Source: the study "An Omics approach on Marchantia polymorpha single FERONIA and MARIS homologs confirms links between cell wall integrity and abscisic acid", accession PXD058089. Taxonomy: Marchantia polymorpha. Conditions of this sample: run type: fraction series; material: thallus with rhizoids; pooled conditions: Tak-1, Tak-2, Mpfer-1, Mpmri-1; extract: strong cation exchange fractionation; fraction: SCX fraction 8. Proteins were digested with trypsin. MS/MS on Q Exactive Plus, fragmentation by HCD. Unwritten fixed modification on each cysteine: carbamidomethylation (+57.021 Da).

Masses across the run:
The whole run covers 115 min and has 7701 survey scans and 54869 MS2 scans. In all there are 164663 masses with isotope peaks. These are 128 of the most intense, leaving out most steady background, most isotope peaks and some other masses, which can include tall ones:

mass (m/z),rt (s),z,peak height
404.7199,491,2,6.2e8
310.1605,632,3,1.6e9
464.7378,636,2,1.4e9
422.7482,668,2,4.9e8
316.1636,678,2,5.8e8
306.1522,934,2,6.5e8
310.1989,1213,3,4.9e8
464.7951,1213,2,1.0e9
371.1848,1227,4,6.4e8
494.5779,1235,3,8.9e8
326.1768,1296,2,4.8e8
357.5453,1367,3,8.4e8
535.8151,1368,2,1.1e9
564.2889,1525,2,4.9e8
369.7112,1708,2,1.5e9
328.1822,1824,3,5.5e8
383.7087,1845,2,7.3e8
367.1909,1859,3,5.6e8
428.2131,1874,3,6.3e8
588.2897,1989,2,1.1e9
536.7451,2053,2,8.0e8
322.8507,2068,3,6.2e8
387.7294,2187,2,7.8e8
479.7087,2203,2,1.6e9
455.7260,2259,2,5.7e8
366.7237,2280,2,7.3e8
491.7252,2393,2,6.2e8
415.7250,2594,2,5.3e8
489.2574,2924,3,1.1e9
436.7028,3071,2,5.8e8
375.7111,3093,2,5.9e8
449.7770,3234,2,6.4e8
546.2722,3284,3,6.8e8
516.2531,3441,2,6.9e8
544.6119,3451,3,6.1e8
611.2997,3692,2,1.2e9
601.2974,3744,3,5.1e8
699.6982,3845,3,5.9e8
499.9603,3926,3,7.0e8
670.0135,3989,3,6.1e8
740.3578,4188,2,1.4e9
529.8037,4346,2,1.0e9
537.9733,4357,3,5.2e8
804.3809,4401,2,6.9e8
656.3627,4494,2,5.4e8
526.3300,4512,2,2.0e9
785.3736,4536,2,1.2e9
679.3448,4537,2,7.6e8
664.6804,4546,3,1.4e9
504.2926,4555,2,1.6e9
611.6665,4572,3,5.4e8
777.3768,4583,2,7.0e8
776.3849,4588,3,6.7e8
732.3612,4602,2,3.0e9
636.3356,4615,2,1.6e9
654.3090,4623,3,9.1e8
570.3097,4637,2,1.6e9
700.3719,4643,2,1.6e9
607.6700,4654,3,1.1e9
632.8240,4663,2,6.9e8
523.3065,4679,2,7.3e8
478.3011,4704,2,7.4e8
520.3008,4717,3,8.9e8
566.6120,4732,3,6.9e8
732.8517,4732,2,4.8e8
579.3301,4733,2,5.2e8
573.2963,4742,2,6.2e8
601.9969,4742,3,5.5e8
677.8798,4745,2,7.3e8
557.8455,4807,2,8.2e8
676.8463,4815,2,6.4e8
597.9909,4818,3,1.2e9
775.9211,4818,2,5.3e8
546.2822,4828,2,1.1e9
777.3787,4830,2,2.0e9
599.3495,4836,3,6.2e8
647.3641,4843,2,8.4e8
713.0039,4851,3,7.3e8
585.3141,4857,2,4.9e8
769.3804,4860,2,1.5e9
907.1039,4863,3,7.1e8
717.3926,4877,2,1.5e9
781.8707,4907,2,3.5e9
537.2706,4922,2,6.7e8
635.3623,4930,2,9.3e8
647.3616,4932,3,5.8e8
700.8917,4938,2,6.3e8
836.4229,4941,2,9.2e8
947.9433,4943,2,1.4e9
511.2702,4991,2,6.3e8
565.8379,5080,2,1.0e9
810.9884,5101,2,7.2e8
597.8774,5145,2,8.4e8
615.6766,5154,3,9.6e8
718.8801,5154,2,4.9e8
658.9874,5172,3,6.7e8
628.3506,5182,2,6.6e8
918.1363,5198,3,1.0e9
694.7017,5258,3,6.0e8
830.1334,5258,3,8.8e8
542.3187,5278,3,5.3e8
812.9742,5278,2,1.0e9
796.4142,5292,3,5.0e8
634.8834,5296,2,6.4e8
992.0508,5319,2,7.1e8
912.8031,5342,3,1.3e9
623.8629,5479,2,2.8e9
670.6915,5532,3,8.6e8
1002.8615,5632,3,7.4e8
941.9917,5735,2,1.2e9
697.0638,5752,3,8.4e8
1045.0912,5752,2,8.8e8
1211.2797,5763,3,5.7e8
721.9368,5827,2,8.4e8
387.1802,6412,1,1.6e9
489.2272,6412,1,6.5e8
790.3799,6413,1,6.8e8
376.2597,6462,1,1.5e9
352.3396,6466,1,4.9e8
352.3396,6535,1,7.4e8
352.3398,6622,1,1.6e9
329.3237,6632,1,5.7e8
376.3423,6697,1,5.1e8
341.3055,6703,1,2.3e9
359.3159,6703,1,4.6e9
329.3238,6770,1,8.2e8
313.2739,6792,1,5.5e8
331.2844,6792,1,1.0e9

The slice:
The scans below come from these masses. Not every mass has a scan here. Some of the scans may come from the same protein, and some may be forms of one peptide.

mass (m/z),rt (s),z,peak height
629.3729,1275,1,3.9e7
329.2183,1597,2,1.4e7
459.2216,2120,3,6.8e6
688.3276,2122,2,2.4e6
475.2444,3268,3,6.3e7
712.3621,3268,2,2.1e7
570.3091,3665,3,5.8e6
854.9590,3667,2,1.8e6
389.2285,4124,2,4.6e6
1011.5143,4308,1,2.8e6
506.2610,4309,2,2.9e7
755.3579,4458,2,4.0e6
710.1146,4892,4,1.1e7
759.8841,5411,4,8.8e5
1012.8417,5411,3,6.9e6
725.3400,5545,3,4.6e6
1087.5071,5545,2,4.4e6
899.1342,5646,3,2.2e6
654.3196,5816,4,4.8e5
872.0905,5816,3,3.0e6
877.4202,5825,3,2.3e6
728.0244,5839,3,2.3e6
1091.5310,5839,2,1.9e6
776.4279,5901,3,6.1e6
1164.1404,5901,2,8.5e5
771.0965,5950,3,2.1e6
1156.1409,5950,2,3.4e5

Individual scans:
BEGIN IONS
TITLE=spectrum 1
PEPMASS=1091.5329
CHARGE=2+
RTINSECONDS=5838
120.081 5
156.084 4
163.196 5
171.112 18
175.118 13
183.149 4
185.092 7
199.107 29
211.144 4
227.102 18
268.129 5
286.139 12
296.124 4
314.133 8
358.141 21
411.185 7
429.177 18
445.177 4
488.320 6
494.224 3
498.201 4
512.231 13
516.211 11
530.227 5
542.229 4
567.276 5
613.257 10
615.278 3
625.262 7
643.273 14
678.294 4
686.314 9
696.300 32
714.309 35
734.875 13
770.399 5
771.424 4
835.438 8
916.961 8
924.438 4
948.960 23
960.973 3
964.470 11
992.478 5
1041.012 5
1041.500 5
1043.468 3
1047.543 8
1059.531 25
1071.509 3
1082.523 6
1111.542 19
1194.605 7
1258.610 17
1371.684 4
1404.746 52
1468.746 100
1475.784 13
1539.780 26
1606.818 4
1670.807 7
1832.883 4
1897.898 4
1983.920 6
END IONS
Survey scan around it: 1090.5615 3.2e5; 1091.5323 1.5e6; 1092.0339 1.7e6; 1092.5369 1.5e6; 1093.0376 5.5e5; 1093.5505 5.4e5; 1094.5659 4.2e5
Candidates, best first:
1) TPSPEMAPLFFEAM(+15.99)ESLLR, probability 99%
Fragment matches: 175.118 y1; 488.320 y4; 835.438 y7; 964.470 y8; 1111.542 y9; 1258.610 y10; 1371.684 y11; 1468.746 y12; 734.875 y12++; 1539.780 y13; 770.399 y13++; 1670.807 y14; 948.960 y16++; 992.478 y17++; 1041.012 y18++; 199.107 b2; 286.139 b3; 512.231 b5; 643.273 b6; 714.309 b7; 924.438 b9; 1071.509 b10; 1047.543 y9-CH4SO; 1194.605 y10-CH4SO; 1404.746 y12-CH4SO; 1475.784 y13-CH4SO; 1606.818 y14-CH4SO; 916.961 y16-CH4SO++; 268.129 b3-H2O; 494.224 b5-H2O; 625.262 b6-H2O; 696.300 b7-H2O; 171.112 a2; 615.278 a6; 686.314 a7; 1059.531 precursor-CH4SO++; 1082.523 precursor-H2O++; 183.149 internal PL-CO; 185.092 internal PS; 211.144 internal PL; 227.102 internal PE; 296.124 internal SPE-H2O; 314.133 internal SPE; 358.141 internal PEM; 411.185 internal PSPE; 429.177 internal PEMA; 542.229 internal PSPEM; 120.081 imm(F)

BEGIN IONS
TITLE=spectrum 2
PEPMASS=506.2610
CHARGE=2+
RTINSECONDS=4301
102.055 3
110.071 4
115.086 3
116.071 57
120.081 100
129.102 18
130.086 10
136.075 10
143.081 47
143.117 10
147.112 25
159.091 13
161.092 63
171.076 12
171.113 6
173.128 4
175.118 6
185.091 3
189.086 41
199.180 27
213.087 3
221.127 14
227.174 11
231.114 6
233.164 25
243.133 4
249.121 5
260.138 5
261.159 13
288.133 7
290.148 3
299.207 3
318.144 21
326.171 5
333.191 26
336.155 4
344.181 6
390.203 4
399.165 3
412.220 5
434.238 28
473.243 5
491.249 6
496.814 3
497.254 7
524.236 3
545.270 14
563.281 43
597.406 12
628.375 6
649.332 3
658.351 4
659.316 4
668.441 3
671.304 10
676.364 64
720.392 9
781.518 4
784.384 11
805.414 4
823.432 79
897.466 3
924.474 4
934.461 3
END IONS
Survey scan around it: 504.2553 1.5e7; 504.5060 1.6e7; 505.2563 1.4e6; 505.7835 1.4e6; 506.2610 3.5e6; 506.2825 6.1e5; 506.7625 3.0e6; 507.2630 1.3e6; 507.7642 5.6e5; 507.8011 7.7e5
Candidates, best first:
1) STFLETWK, probability 99%
Fragment matches: 147.112 y1; 333.191 y2; 434.238 y3; 563.281 y4; 676.364 y5; 823.432 y6; 412.220 y6++; 924.474 y7; 189.086 b2; 336.155 b3; 129.102 y1-H2O; 130.086 y1-NH3; 545.270 y4-H2O; 658.351 y5-H2O; 805.414 y6-H2O; 171.076 b2-H2O; 318.144 b3-H2O; 161.092 a2; 497.254 precursor-H2O++; 221.127 internal TF-CO; 231.114 internal TF-H2O; 233.164 internal FL-CO; 243.133 internal LE; 249.121 internal TF; 260.138 internal TW-CO; 261.159 internal FL; 288.133 internal TW; 326.171 internal LET-H2O; 344.181 internal LET; 390.203 internal FLE; 491.249 internal TFLE; 102.055 imm(E); 120.081 imm(F); 159.091 imm(W)

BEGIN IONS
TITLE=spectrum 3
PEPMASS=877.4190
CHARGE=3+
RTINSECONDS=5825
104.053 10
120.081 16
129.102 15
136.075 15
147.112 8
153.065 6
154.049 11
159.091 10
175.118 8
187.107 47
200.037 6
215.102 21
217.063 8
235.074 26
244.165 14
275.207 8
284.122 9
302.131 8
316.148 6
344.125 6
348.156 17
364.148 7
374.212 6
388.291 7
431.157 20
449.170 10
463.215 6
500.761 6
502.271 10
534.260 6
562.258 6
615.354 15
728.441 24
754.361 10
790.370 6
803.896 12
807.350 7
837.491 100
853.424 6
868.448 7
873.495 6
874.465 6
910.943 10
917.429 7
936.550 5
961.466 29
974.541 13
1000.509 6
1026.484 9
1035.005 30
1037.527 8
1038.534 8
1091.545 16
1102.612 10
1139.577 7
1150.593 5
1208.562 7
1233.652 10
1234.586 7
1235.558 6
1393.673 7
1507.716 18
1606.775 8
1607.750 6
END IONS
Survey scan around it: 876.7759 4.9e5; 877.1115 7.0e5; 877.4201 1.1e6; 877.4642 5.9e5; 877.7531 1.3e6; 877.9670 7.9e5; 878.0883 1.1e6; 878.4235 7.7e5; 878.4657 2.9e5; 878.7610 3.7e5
Candidates, best first:
1) DVSM(+15.99)LFTDVVNCMQTENLELKK, probability 99%
Fragment matches: 147.112 y1; 275.207 y2; 388.291 y3; 873.495 y7; 974.541 y8; 1102.612 y9; 1233.652 y10; 1393.673 y11; 1507.716 y12; 754.361 y12++; 1606.775 y13; 803.896 y13++; 853.424 y14++; 910.943 y15++; 961.466 y16++; 1035.005 y17++; 1091.545 y18++; 1208.562 y20++; 215.102 b2; 302.131 b3; 449.170 b4; 562.258 b5; 129.102 y1-H2O; 1026.484 y17-NH3++; 284.122 b3-H2O; 431.157 b4-H2O; 187.107 a2; 534.260 a5; 217.063 internal SM(+15.99)-H2O; 235.074 internal SM(+15.99); 316.148 internal TDV; 348.156 internal SM(+15.99)L; 364.148 internal FTD; 463.215 internal FTDV; 104.053 imm(M); 120.081 imm(F)

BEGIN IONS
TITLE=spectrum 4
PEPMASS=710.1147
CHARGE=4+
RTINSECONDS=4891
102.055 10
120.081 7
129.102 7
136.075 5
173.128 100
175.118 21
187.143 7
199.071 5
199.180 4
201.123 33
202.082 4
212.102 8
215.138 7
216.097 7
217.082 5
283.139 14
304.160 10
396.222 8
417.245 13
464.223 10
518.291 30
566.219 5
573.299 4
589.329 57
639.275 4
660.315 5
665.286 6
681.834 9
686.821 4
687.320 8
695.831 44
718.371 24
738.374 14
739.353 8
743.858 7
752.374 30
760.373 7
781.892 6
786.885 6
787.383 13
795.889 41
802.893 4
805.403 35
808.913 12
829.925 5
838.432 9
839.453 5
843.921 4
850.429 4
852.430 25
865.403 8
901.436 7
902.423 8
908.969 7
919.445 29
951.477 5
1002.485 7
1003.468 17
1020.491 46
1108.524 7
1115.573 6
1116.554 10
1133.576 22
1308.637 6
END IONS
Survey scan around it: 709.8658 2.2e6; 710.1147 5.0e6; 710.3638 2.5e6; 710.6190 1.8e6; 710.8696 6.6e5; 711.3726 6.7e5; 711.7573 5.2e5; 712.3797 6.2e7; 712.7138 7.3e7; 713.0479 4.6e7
Candidates, best first:
1) SLPDSHEVSKDLPNAIITNSEATLER isolated at M+1, probability 99%
Fragment matches: 175.118 y1; 304.160 y2; 417.245 y3; 518.291 y4; 589.329 y5; 718.371 y6; 805.403 y7; 919.445 y8; 1020.491 y9; 1133.576 y10; 201.123 b2; 865.403 b8; 1308.637 b12; 760.373 b14++; 795.889 b15++; 852.430 b16++; 908.969 b17++; 901.436 y8-H2O; 902.423 y8-NH3; 1002.485 y9-H2O; 1003.468 y9-NH3; 1115.573 y10-H2O; 1116.554 y10-NH3; 786.885 b15-H2O++; 843.921 b16-NH3++; 173.128 a2; 187.143 internal IT-CO; 199.071 internal SE-H2O; 202.082 internal NS; 212.102 internal PN; 215.138 internal IT; 216.097 internal TN; 217.082 internal SE; 283.139 internal PNA; 396.222 internal LPNA; 566.219 internal PDSHE; 665.286 internal PDSHEV; 102.055 imm(E); 787.383 b15-H2O++ M+1

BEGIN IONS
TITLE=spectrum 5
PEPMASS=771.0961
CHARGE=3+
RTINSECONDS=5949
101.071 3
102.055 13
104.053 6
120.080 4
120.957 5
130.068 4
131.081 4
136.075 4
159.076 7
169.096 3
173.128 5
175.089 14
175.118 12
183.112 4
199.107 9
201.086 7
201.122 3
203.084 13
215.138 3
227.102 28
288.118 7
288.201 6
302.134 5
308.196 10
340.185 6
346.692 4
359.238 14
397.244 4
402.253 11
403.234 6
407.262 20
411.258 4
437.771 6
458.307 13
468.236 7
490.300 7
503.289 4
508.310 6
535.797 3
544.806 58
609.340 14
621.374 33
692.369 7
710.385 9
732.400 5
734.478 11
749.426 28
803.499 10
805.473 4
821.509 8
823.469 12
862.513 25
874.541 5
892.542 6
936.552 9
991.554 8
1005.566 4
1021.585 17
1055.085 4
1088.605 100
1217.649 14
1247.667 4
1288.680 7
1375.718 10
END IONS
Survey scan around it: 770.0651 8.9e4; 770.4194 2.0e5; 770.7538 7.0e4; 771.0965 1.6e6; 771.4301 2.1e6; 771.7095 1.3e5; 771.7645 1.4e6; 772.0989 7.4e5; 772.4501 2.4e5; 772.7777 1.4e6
Candidates, best first:
1) MAPPLVTLLSAEPEIQYVALR, probability 99%
Fragment matches: 175.118 y1; 288.201 y2; 359.238 y3; 458.307 y4; 621.374 y5; 749.426 y6; 862.513 y7; 991.554 y8; 1088.605 y9; 544.806 y9++; 1217.649 y10; 1288.680 y11; 1375.718 y12; 1055.085 y19++; 203.084 b2; 609.340 b6; 710.385 b7; 823.469 b8; 936.552 b9; 732.400 y6-NH3; 535.797 y9-H2O++; 692.369 b7-H2O; 1005.566 b10-H2O; 175.089 a2; 131.081 internal SA-CO; 159.076 internal SA; 169.096 internal AP; 173.128 internal VT-CO; 183.112 internal VT-H2O; 199.107 internal EP-CO; 201.086 internal AE; 201.122 internal VT; 215.138 internal TL; 227.102 internal EP; 288.118 internal SAE; 308.196 internal PPL; 340.185 internal PEI; 407.262 internal PPLV; 411.258 internal PLVT; 508.310 internal PPLVT; 101.071 imm(Q); 102.055 imm(E); 104.053 imm(M); 136.075 imm(Y)

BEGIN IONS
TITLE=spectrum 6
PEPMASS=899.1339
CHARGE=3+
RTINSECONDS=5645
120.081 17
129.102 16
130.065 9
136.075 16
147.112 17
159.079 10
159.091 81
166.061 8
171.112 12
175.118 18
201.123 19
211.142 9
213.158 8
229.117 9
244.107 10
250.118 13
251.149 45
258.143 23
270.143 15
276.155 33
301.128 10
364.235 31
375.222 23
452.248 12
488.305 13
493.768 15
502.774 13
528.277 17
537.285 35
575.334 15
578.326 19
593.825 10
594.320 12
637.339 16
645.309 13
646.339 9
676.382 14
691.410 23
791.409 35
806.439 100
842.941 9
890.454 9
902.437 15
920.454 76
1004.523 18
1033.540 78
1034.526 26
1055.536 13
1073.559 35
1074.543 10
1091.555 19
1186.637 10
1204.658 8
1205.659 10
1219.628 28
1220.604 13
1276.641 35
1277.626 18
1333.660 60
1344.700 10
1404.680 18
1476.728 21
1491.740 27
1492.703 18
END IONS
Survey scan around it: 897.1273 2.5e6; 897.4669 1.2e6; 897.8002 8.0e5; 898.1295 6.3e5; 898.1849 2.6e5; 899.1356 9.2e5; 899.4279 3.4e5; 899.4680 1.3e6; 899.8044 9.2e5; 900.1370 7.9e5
Candidates, best first:
1) IHIVDLDPTSLSAGGWLEDTSLVEK, probability 99%
Fragment matches: 147.112 y1; 276.155 y2; 375.222 y3; 488.305 y4; 575.334 y5; 676.382 y6; 791.409 y7; 920.454 y8; 1033.540 y9; 1219.628 y10; 1276.641 y11; 1333.660 y12; 1404.680 y13; 1491.740 y14; 251.149 b2; 364.235 b3; 578.326 b5; 691.410 b6; 806.439 b7; 452.248 b8++; 1004.523 b9; 502.774 b9++; 1091.555 b10; 1204.658 b11; 646.339 b12++; 129.102 y1-H2O; 258.143 y2-H2O; 902.437 y8-H2O; 493.768 b9-H2O++; 1073.559 b10-H2O; 537.285 b10-H2O++; 1186.637 b11-H2O; 593.825 b11-H2O++; 637.339 b12-H2O++; 1344.700 b13-H2O; 201.123 internal SL; 213.158 internal IV; 229.117 internal DL; 244.107 internal GW; 301.128 internal GGW; 159.091 imm(W); 1205.659 b11 M+1

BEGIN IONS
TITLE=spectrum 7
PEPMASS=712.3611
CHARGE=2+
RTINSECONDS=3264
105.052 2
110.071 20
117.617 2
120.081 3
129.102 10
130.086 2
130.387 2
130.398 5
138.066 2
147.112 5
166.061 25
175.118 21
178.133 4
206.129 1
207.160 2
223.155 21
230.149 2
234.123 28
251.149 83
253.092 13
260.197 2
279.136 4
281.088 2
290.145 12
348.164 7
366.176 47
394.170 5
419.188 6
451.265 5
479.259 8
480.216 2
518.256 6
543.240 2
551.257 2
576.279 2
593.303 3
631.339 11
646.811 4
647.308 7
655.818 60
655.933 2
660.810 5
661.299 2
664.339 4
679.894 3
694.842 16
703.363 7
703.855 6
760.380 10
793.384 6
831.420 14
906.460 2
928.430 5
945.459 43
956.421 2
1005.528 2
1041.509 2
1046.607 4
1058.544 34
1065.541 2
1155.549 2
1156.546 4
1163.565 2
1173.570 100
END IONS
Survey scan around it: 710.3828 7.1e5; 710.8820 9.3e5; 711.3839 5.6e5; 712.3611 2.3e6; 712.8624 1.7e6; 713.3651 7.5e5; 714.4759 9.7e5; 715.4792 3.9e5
Candidates, best first:
1) LHDINAELVEDR, probability 99%
Fragment matches: 175.118 y1; 290.145 y2; 419.188 y3; 518.256 y4; 631.339 y5; 760.380 y6; 831.420 y7; 945.459 y8; 1058.544 y9; 1173.570 y10; 655.818 y11++; 251.149 b2; 366.176 b3; 479.259 b4; 593.303 b5; 664.339 b6; 793.384 b7; 906.460 b8; 1005.528 b9; 928.430 y8-NH3; 1041.509 y9-NH3; 1156.546 y10-NH3; 646.811 y11-H2O++; 348.164 b3-H2O; 576.279 b5-NH3; 647.308 b6-NH3; 223.155 a2; 451.265 a4; 253.092 internal HD; 480.216 internal HDIN; 110.071 imm(H)

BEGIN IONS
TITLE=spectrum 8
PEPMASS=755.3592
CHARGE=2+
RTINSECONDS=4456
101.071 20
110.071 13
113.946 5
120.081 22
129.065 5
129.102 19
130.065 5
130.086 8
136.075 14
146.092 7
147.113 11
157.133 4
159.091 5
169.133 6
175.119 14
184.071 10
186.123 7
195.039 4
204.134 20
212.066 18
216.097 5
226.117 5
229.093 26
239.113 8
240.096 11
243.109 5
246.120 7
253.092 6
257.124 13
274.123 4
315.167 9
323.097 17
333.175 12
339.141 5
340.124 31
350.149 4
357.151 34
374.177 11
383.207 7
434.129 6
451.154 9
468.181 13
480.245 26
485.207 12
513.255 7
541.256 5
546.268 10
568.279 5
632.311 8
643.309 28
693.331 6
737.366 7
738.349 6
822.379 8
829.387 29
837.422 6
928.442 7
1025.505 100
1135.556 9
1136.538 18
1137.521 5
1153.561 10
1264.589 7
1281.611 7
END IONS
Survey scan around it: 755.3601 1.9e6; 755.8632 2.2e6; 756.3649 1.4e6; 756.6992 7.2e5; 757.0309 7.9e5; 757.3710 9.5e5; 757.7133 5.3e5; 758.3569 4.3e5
Candidates, best first:
1) NNQQPVWYFEGK, probability 99%
Fragment matches: 147.113 y1; 204.134 y2; 333.175 y3; 480.245 y4; 643.309 y5; 829.387 y6; 928.442 y7; 1025.505 y8; 513.255 y8++; 1153.561 y9; 1281.611 y10; 229.093 b2; 357.151 b3; 485.207 b4; 129.102 y1-H2O; 130.086 y1-NH3; 186.123 y2-H2O; 315.167 y3-H2O; 1135.556 y9-H2O; 1136.538 y9-NH3; 568.279 y9-H2O++; 1264.589 y10-NH3; 632.311 y10-H2O++; 212.066 b2-NH3; 339.141 b3-H2O; 340.124 b3-NH3; 468.181 b4-NH3; 226.117 internal QP; 243.109 internal NQ; 257.124 internal QQ; 350.149 internal WY; 383.207 internal PVW; 546.268 internal PVWY; 822.379 internal PVWYFE; 101.071 imm(Q); 120.081 imm(F); 136.075 imm(Y); 159.091 imm(W)

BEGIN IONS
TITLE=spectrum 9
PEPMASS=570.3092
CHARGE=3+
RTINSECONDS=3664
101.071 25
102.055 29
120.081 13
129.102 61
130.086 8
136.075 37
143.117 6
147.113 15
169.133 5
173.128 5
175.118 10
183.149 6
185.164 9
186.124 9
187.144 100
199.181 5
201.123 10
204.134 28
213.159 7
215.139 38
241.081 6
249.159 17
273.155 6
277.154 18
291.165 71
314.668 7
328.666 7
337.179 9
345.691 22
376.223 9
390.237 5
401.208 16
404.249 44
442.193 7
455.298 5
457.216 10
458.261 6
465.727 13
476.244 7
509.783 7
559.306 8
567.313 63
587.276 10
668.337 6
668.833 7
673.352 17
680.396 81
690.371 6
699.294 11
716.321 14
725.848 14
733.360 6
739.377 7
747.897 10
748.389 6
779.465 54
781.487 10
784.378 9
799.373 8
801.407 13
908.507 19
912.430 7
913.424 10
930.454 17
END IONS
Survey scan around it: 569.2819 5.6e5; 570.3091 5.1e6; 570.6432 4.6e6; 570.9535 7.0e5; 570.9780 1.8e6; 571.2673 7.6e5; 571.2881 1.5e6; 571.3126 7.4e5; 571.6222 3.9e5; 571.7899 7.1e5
Candidates, best first:
1) TLKDTNQEVLYLSGK, probability 99%
Fragment matches: 147.113 y1; 204.134 y2; 291.165 y3; 404.249 y4; 567.313 y5; 680.396 y6; 779.465 y7; 390.237 y7++; 908.507 y8; 747.897 y13++; 215.139 b2; 458.261 b4; 559.306 b5; 673.352 b6; 337.179 b6++; 801.407 b7; 401.208 b7++; 930.454 b8; 465.727 b8++; 129.102 y1-H2O; 130.086 y1-NH3; 186.124 y2-H2O; 273.155 y3-H2O; 509.783 y9-H2O++; 739.377 y13-NH3++; 328.666 b6-NH3++; 784.378 b7-NH3; 913.424 b8-NH3; 457.216 b8-NH3++; 187.144 a2; 173.128 internal LS-CO; 185.164 internal VL-CO; 201.123 internal LS; 213.159 internal VL; 249.159 internal LY-CO; 277.154 internal LY; 376.223 internal VLY; 101.071 imm(Q); 102.055 imm(E); 136.075 imm(Y)

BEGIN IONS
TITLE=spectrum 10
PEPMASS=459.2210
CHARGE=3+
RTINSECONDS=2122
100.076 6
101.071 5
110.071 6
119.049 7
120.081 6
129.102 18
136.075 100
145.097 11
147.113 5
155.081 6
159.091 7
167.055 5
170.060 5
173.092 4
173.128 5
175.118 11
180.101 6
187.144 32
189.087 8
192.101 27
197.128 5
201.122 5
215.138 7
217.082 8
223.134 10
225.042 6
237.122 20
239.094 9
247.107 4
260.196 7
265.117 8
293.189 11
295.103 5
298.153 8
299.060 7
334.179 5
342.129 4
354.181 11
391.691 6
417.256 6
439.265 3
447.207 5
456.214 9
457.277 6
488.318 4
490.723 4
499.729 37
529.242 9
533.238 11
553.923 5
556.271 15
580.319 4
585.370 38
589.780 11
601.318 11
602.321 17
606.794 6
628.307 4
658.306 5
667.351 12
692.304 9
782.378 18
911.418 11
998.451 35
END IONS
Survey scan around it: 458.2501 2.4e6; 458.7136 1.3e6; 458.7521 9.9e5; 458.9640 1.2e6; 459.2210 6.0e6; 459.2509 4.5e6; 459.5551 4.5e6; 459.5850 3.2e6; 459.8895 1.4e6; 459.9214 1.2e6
Candidates, best first:
1) YTISEDSYNKR, probability 99%
Fragment matches: 175.118 y1; 417.256 y3; 580.319 y4; 667.351 y5; 334.179 y5++; 782.378 y6; 391.691 y6++; 911.418 y7; 456.214 y7++; 998.451 y8; 499.729 y8++; 556.271 y9++; 606.794 y10++; 265.117 b2; 447.207 y7-H2O++; 490.723 y8-H2O++; 247.107 b2-H2O; 237.122 a2; 173.128 internal IS-CO; 187.144 internal TI-CO; 189.087 internal SE-CO; 197.128 internal TI-H2O; 201.122 internal IS; 215.138 internal TI; 217.082 internal SE; 136.075 imm(Y)

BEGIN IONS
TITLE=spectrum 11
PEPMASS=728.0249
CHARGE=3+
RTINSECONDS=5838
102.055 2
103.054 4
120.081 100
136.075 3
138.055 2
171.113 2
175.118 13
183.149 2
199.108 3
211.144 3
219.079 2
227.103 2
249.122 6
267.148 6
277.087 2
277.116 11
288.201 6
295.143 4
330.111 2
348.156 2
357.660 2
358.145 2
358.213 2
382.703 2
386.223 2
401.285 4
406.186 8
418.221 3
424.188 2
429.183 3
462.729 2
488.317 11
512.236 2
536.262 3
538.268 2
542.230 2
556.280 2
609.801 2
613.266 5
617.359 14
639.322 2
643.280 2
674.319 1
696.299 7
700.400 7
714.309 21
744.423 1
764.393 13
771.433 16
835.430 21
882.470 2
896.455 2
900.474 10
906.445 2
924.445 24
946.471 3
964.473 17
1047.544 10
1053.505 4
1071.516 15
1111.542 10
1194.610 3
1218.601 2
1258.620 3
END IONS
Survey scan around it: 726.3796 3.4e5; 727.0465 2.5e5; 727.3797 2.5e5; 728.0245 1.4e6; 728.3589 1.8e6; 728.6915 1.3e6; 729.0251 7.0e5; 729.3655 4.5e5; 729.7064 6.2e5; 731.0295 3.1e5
The same neutral mass as scan 1, at another charge and at about the same time. Recurring here: that scan's b9, b10, y1, y4, y7, y8, y9 and y10.
Candidates, best first:
1) TPSPEMAPLFFEAM(+15.99)ESLLR, probability 99%
Fragment matches: 175.118 y1; 288.201 y2; 401.285 y3; 488.317 y4; 617.359 y5; 764.393 y6; 382.703 y6++; 835.430 y7; 418.221 y7++; 964.473 y8; 1111.542 y9; 556.280 y9++; 1258.620 y10; 199.108 b2; 512.236 b5; 643.280 b6; 714.309 b7; 924.445 b9; 1071.516 b10; 700.400 y6-CH4SO; 771.433 y7-CH4SO; 386.223 y7-CH4SO++; 900.474 y8-CH4SO; 946.471 y8-H2O; 1047.544 y9-CH4SO; 1194.610 y10-CH4SO; 696.299 b7-H2O; 906.445 b9-H2O; 1053.505 b10-H2O; 171.113 a2; 896.455 a9; 183.149 internal PL-CO; 211.144 internal PL; 219.079 internal AM(+15.99); 227.103 internal PE; 249.122 internal FE-CO; 267.148 internal FF-CO; 277.087 internal M(+15.99)E; 277.116 internal FE; 295.143 internal FF; 348.156 internal FEA; 358.213 internal PLF; 424.188 internal FFE; 542.230 internal PSPEM; 613.266 internal PSPEMA; 102.055 imm(E); 120.081 imm(F)

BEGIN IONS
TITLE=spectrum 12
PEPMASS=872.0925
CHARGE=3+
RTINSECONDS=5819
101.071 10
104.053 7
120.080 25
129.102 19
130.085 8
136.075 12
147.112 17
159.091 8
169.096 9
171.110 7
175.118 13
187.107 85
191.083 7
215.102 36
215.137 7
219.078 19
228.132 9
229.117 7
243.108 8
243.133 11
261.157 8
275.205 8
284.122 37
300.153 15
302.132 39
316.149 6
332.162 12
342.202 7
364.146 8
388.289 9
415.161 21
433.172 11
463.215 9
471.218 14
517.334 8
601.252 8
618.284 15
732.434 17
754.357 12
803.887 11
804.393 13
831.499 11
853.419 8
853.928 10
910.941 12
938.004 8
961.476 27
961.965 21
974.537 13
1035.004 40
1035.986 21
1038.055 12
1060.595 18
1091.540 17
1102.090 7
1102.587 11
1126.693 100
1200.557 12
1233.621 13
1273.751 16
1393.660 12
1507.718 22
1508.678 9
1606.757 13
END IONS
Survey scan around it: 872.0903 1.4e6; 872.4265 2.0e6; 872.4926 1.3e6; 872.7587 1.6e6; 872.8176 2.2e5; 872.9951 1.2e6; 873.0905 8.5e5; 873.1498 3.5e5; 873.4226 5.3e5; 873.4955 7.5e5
Compared with scan 3, this peptide measures about 15.98 Da lighter. The peaks in common include that scan's y12++, y13, y13++, y14++, y15++, y16++, y17++ and y18++. Moved by the same mass, divided by the ion's charge: that scan's y20++ to 1200.557.
Candidates, best first:
1) DVSMLFTDVVNCMQTENLELKK, probability 99%
Fragment matches: 147.112 y1; 275.205 y2; 388.289 y3; 517.334 y4; 974.537 y8; 1102.587 y9; 1233.621 y10; 1393.660 y11; 1507.718 y12; 754.357 y12++; 1606.757 y13; 803.887 y13++; 853.419 y14++; 910.941 y15++; 961.476 y16++; 1035.004 y17++; 1091.540 y18++; 1200.557 y20++; 215.102 b2; 302.132 b3; 433.172 b4; 129.102 y1-H2O; 130.085 y1-NH3; 284.122 b3-H2O; 415.161 b4-H2O; 187.107 a2; 191.083 internal SM-CO; 215.137 internal LE-CO; 219.078 internal SM; 228.132 internal NL; 243.133 internal LE; 261.157 internal LF; 316.149 internal TDV; 332.162 internal SML; 364.146 internal FTD; 463.215 internal FTDV; 101.071 imm(Q); 104.053 imm(M); 120.080 imm(F); 804.393 y13++ M+1; 853.928 y14++ M+1

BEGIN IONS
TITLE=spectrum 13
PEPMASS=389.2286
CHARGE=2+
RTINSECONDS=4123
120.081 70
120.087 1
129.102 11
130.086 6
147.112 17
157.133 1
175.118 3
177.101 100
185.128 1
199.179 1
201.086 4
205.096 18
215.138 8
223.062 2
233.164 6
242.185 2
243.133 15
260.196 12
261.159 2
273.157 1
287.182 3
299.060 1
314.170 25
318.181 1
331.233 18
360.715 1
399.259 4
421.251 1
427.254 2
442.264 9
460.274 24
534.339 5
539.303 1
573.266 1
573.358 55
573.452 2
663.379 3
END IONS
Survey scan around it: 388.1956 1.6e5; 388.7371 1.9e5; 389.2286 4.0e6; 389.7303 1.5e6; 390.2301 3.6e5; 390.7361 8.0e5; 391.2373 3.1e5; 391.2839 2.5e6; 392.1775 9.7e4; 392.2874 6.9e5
Candidates, best first:
1) GFLEALK, probability 95%
Fragment matches: 147.112 y1; 260.196 y2; 331.233 y3; 460.274 y4; 573.358 y5; 287.182 y5++; 360.715 y6++; 205.096 b2; 318.181 b3; 129.102 y1-H2O; 130.086 y1-NH3; 242.185 y2-H2O; 442.264 y4-H2O; 177.101 a2; 157.133 internal AL-CO; 185.128 internal AL; 201.086 internal EA; 215.138 internal LE-CO; 233.164 internal FL-CO; 243.133 internal LE; 261.159 internal FL; 314.170 internal LEA; 427.254 internal LEAL; 120.081 imm(F)

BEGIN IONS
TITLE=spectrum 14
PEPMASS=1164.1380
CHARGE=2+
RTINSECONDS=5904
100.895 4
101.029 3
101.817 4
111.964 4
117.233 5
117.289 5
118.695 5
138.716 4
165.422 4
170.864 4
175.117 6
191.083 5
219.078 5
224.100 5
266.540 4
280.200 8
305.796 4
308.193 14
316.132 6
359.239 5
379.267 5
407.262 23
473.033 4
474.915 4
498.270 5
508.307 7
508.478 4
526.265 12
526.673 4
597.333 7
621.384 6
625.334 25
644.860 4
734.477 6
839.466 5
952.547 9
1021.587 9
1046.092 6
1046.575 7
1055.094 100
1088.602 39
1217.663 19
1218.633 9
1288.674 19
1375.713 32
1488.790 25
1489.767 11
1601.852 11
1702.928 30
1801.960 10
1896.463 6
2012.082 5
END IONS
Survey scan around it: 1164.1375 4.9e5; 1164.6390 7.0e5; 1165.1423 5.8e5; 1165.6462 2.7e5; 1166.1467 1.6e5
Relative to scan 5, the neutral mass is about 15.99 Da heavier. The peaks in common include scan 5's y1, y3, y9, y10, y11, y12 and y19++. Moved by the same mass: scan 5's b2 to 219.078, b6 to 625.334, b8 to 839.466, b9 to 952.547.
Candidates, best first:
1) M(+15.99)APPLVTLLSAEPEIQYVALR, probability 99%
Fragment matches: 175.117 y1; 359.239 y3; 1088.602 y9; 1217.663 y10; 1288.674 y11; 1375.713 y12; 1488.790 y13; 1702.928 y15; 1055.094 y19++; 219.078 b2; 316.132 b3; 526.265 b5; 625.334 b6; 839.466 b8; 952.547 b9; 1046.092 y19-H2O++; 1046.575 y19-NH3++; 191.083 a2; 498.270 a5; 308.193 internal PPL; 407.262 internal PPLV; 508.307 internal PPLVT

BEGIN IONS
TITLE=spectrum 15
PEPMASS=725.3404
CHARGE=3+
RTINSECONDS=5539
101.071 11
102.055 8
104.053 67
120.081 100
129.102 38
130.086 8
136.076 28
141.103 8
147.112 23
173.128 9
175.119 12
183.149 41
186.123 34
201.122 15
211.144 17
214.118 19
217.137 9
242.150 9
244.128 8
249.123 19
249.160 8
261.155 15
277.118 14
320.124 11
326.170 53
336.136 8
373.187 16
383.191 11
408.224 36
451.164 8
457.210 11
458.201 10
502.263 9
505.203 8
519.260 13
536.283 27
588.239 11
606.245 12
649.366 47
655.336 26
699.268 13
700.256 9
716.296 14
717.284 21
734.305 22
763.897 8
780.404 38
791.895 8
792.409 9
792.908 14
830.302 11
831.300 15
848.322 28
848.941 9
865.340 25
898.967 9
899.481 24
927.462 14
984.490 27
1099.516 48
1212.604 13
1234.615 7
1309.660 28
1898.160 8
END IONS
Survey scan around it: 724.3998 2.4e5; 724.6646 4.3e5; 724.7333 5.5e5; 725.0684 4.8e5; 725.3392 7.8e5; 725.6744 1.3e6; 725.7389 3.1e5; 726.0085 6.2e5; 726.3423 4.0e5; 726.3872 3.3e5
Candidates, best first:
1) FENNTQMPLDGFMIQFNK, probability 99%
Fragment matches: 147.112 y1; 261.155 y2; 408.224 y3; 536.283 y4; 649.366 y5; 780.404 y6; 927.462 y7; 984.490 y8; 1099.516 y9; 1212.604 y10; 1309.660 y11; 655.336 y11++; 277.118 b2; 505.203 b4; 606.245 b5; 734.305 b6; 865.340 b7; 129.102 y1-H2O; 130.086 y1-NH3; 244.128 y2-NH3; 519.260 y4-NH3; 588.239 b5-H2O; 716.296 b6-H2O; 717.284 b6-NH3; 848.322 b7-NH3; 249.123 a2; 183.149 internal PL-CO; 211.144 internal PL; 242.150 internal IQ; 320.124 internal DGF; 326.170 internal PLD; 336.136 internal GFM; 373.187 internal MIQ; 383.191 internal PLDG; 451.164 internal DGFM; 457.210 internal MPLD; 458.201 internal NNTQ; 101.071 imm(Q); 102.055 imm(E); 104.053 imm(M); 120.081 imm(F)

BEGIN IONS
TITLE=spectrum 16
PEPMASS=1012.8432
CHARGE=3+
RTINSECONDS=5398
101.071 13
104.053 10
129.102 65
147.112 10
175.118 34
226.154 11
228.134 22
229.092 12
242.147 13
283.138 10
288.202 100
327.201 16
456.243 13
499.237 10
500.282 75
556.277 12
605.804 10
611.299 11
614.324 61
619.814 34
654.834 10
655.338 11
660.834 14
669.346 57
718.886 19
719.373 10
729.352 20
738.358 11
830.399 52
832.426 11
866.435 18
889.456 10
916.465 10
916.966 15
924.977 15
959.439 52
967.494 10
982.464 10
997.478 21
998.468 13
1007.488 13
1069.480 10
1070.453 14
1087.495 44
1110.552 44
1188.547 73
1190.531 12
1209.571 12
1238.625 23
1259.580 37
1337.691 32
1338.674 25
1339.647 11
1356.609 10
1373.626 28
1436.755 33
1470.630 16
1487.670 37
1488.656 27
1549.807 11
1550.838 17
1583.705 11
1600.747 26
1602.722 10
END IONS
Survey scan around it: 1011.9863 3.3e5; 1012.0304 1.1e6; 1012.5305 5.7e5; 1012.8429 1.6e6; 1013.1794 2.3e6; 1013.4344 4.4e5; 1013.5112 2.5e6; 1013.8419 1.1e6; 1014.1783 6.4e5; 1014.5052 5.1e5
Candidates, best first:
1) KPTEGPQQMIQVVLNNATQETDNPDLR, probability 99%
Fragment matches: 175.118 y1; 288.202 y2; 500.282 y4; 614.324 y5; 729.352 y6; 830.399 y7; 959.439 y8; 1087.495 y9; 1188.547 y10; 1259.580 y11; 1373.626 y12; 1487.670 y13; 1600.747 y14; 226.154 b2; 327.201 b3; 456.243 b4; 866.435 b8; 997.478 b9; 499.237 b9++; 1110.552 b10; 1238.625 b11; 619.814 b11++; 1337.691 b12; 669.346 b12++; 1436.755 b13; 718.886 b13++; 889.456 b16++; 924.977 b17++; 1069.480 y9-H2O; 1356.609 y12-NH3; 1470.630 y13-NH3; 1583.705 y14-NH3; 611.299 b11-NH3++; 660.834 b12-NH3++; 916.465 b17-NH3++; 228.134 internal QV; 229.092 internal NN; 242.147 internal IQ; 283.138 internal GPQ; 101.071 imm(Q); 104.053 imm(M); 916.966 b17-NH3++ M+1

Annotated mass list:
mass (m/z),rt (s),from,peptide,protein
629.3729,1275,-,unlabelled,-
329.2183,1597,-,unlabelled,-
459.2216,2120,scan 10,YTISEDSYNKR,CAP-Gly domain-containing protein (A0AAF6BQZ9)
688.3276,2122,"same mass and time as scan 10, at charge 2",YTISEDSYNKR,CAP-Gly domain-containing protein (A0AAF6BQZ9)
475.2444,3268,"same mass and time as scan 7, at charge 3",LHDINAELVEDR,Beta-adaptin-like protein (A0A176WKW5)
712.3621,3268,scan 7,LHDINAELVEDR,Beta-adaptin-like protein (A0A176WKW5)
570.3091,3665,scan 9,TLKDTNQEVLYLSGK,Beta-adaptin-like protein (A0A176WKW5)
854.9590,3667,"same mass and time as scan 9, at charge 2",TLKDTNQEVLYLSGK,Beta-adaptin-like protein (A0A176WKW5)
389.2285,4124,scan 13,GFLEALK,Beta-adaptin-like protein (A0A176WKW5)
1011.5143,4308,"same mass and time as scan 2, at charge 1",STFLETWK,Beta-adaptin-like protein (A0A176WKW5)
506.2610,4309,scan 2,STFLETWK,Beta-adaptin-like protein (A0A176WKW5)
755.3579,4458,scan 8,NNQQPVWYFEGK,Beta-adaptin-like protein (A0A176WKW5)
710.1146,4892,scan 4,SLPDSHEVSKDLPNAIITNSEATLER isolated at M+1,Beta-adaptin-like protein (A0A176WKW5)
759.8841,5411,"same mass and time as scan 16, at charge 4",KPTEGPQQMIQVVLNNATQETDNPDLR,Beta-adaptin-like protein (A0A176WKW5)
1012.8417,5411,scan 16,KPTEGPQQMIQVVLNNATQETDNPDLR,Beta-adaptin-like protein (A0A176WKW5)
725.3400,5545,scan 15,FENNTQMPLDGFMIQFNK,Beta-adaptin-like protein (A0A176WKW5)
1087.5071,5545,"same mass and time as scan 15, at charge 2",FENNTQMPLDGFMIQFNK,Beta-adaptin-like protein (A0A176WKW5)
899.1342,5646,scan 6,IHIVDLDPTSLSAGGWLEDTSLVEK,CAP-Gly domain-containing protein (A0AAF6BQZ9)
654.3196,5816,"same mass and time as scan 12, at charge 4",DVSMLFTDVVNCMQTENLELKK,Beta-adaptin-like protein (A0A176WKW5)
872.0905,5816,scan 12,DVSMLFTDVVNCMQTENLELKK,Beta-adaptin-like protein (A0A176WKW5)
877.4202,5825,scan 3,DVSM(+15.99)LFTDVVNCMQTENLELKK,Beta-adaptin-like protein (A0A176WKW5)
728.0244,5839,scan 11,TPSPEMAPLFFEAM(+15.99)ESLLR,Beta-adaptin-like protein (A0A176WKW5)
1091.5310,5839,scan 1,TPSPEMAPLFFEAM(+15.99)ESLLR,Beta-adaptin-like protein (A0A176WKW5)
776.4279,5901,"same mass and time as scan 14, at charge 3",M(+15.99)APPLVTLLSAEPEIQYVALR,Beta-adaptin-like protein (A0A176WKW5)
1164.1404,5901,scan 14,M(+15.99)APPLVTLLSAEPEIQYVALR,Beta-adaptin-like protein (A0A176WKW5)
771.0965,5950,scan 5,MAPPLVTLLSAEPEIQYVALR,Beta-adaptin-like protein (A0A176WKW5)
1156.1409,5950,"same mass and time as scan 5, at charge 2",MAPPLVTLLSAEPEIQYVALR,Beta-adaptin-like protein (A0A176WKW5)

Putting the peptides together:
- Scans 1, 2, 3, 4, 5, 7, 8, 9, 11, 12, 13, 14, 15 and 16: 11 peptides of Beta-adaptin-like protein (AXG93_1200s1350, A0A176WKW5). These scans cover residues 48-69, 150-168, 284-304, 495-521, 719-736, 785-796, 812-845, 858-872 and 898-916 of its 916 residues.
- Scans 6 and 10: 2 peptides of CAP-Gly domain-containing protein (Mp_6g11670, A0AAF6BQZ9). These scans cover residues 100-135 of its 272 residues.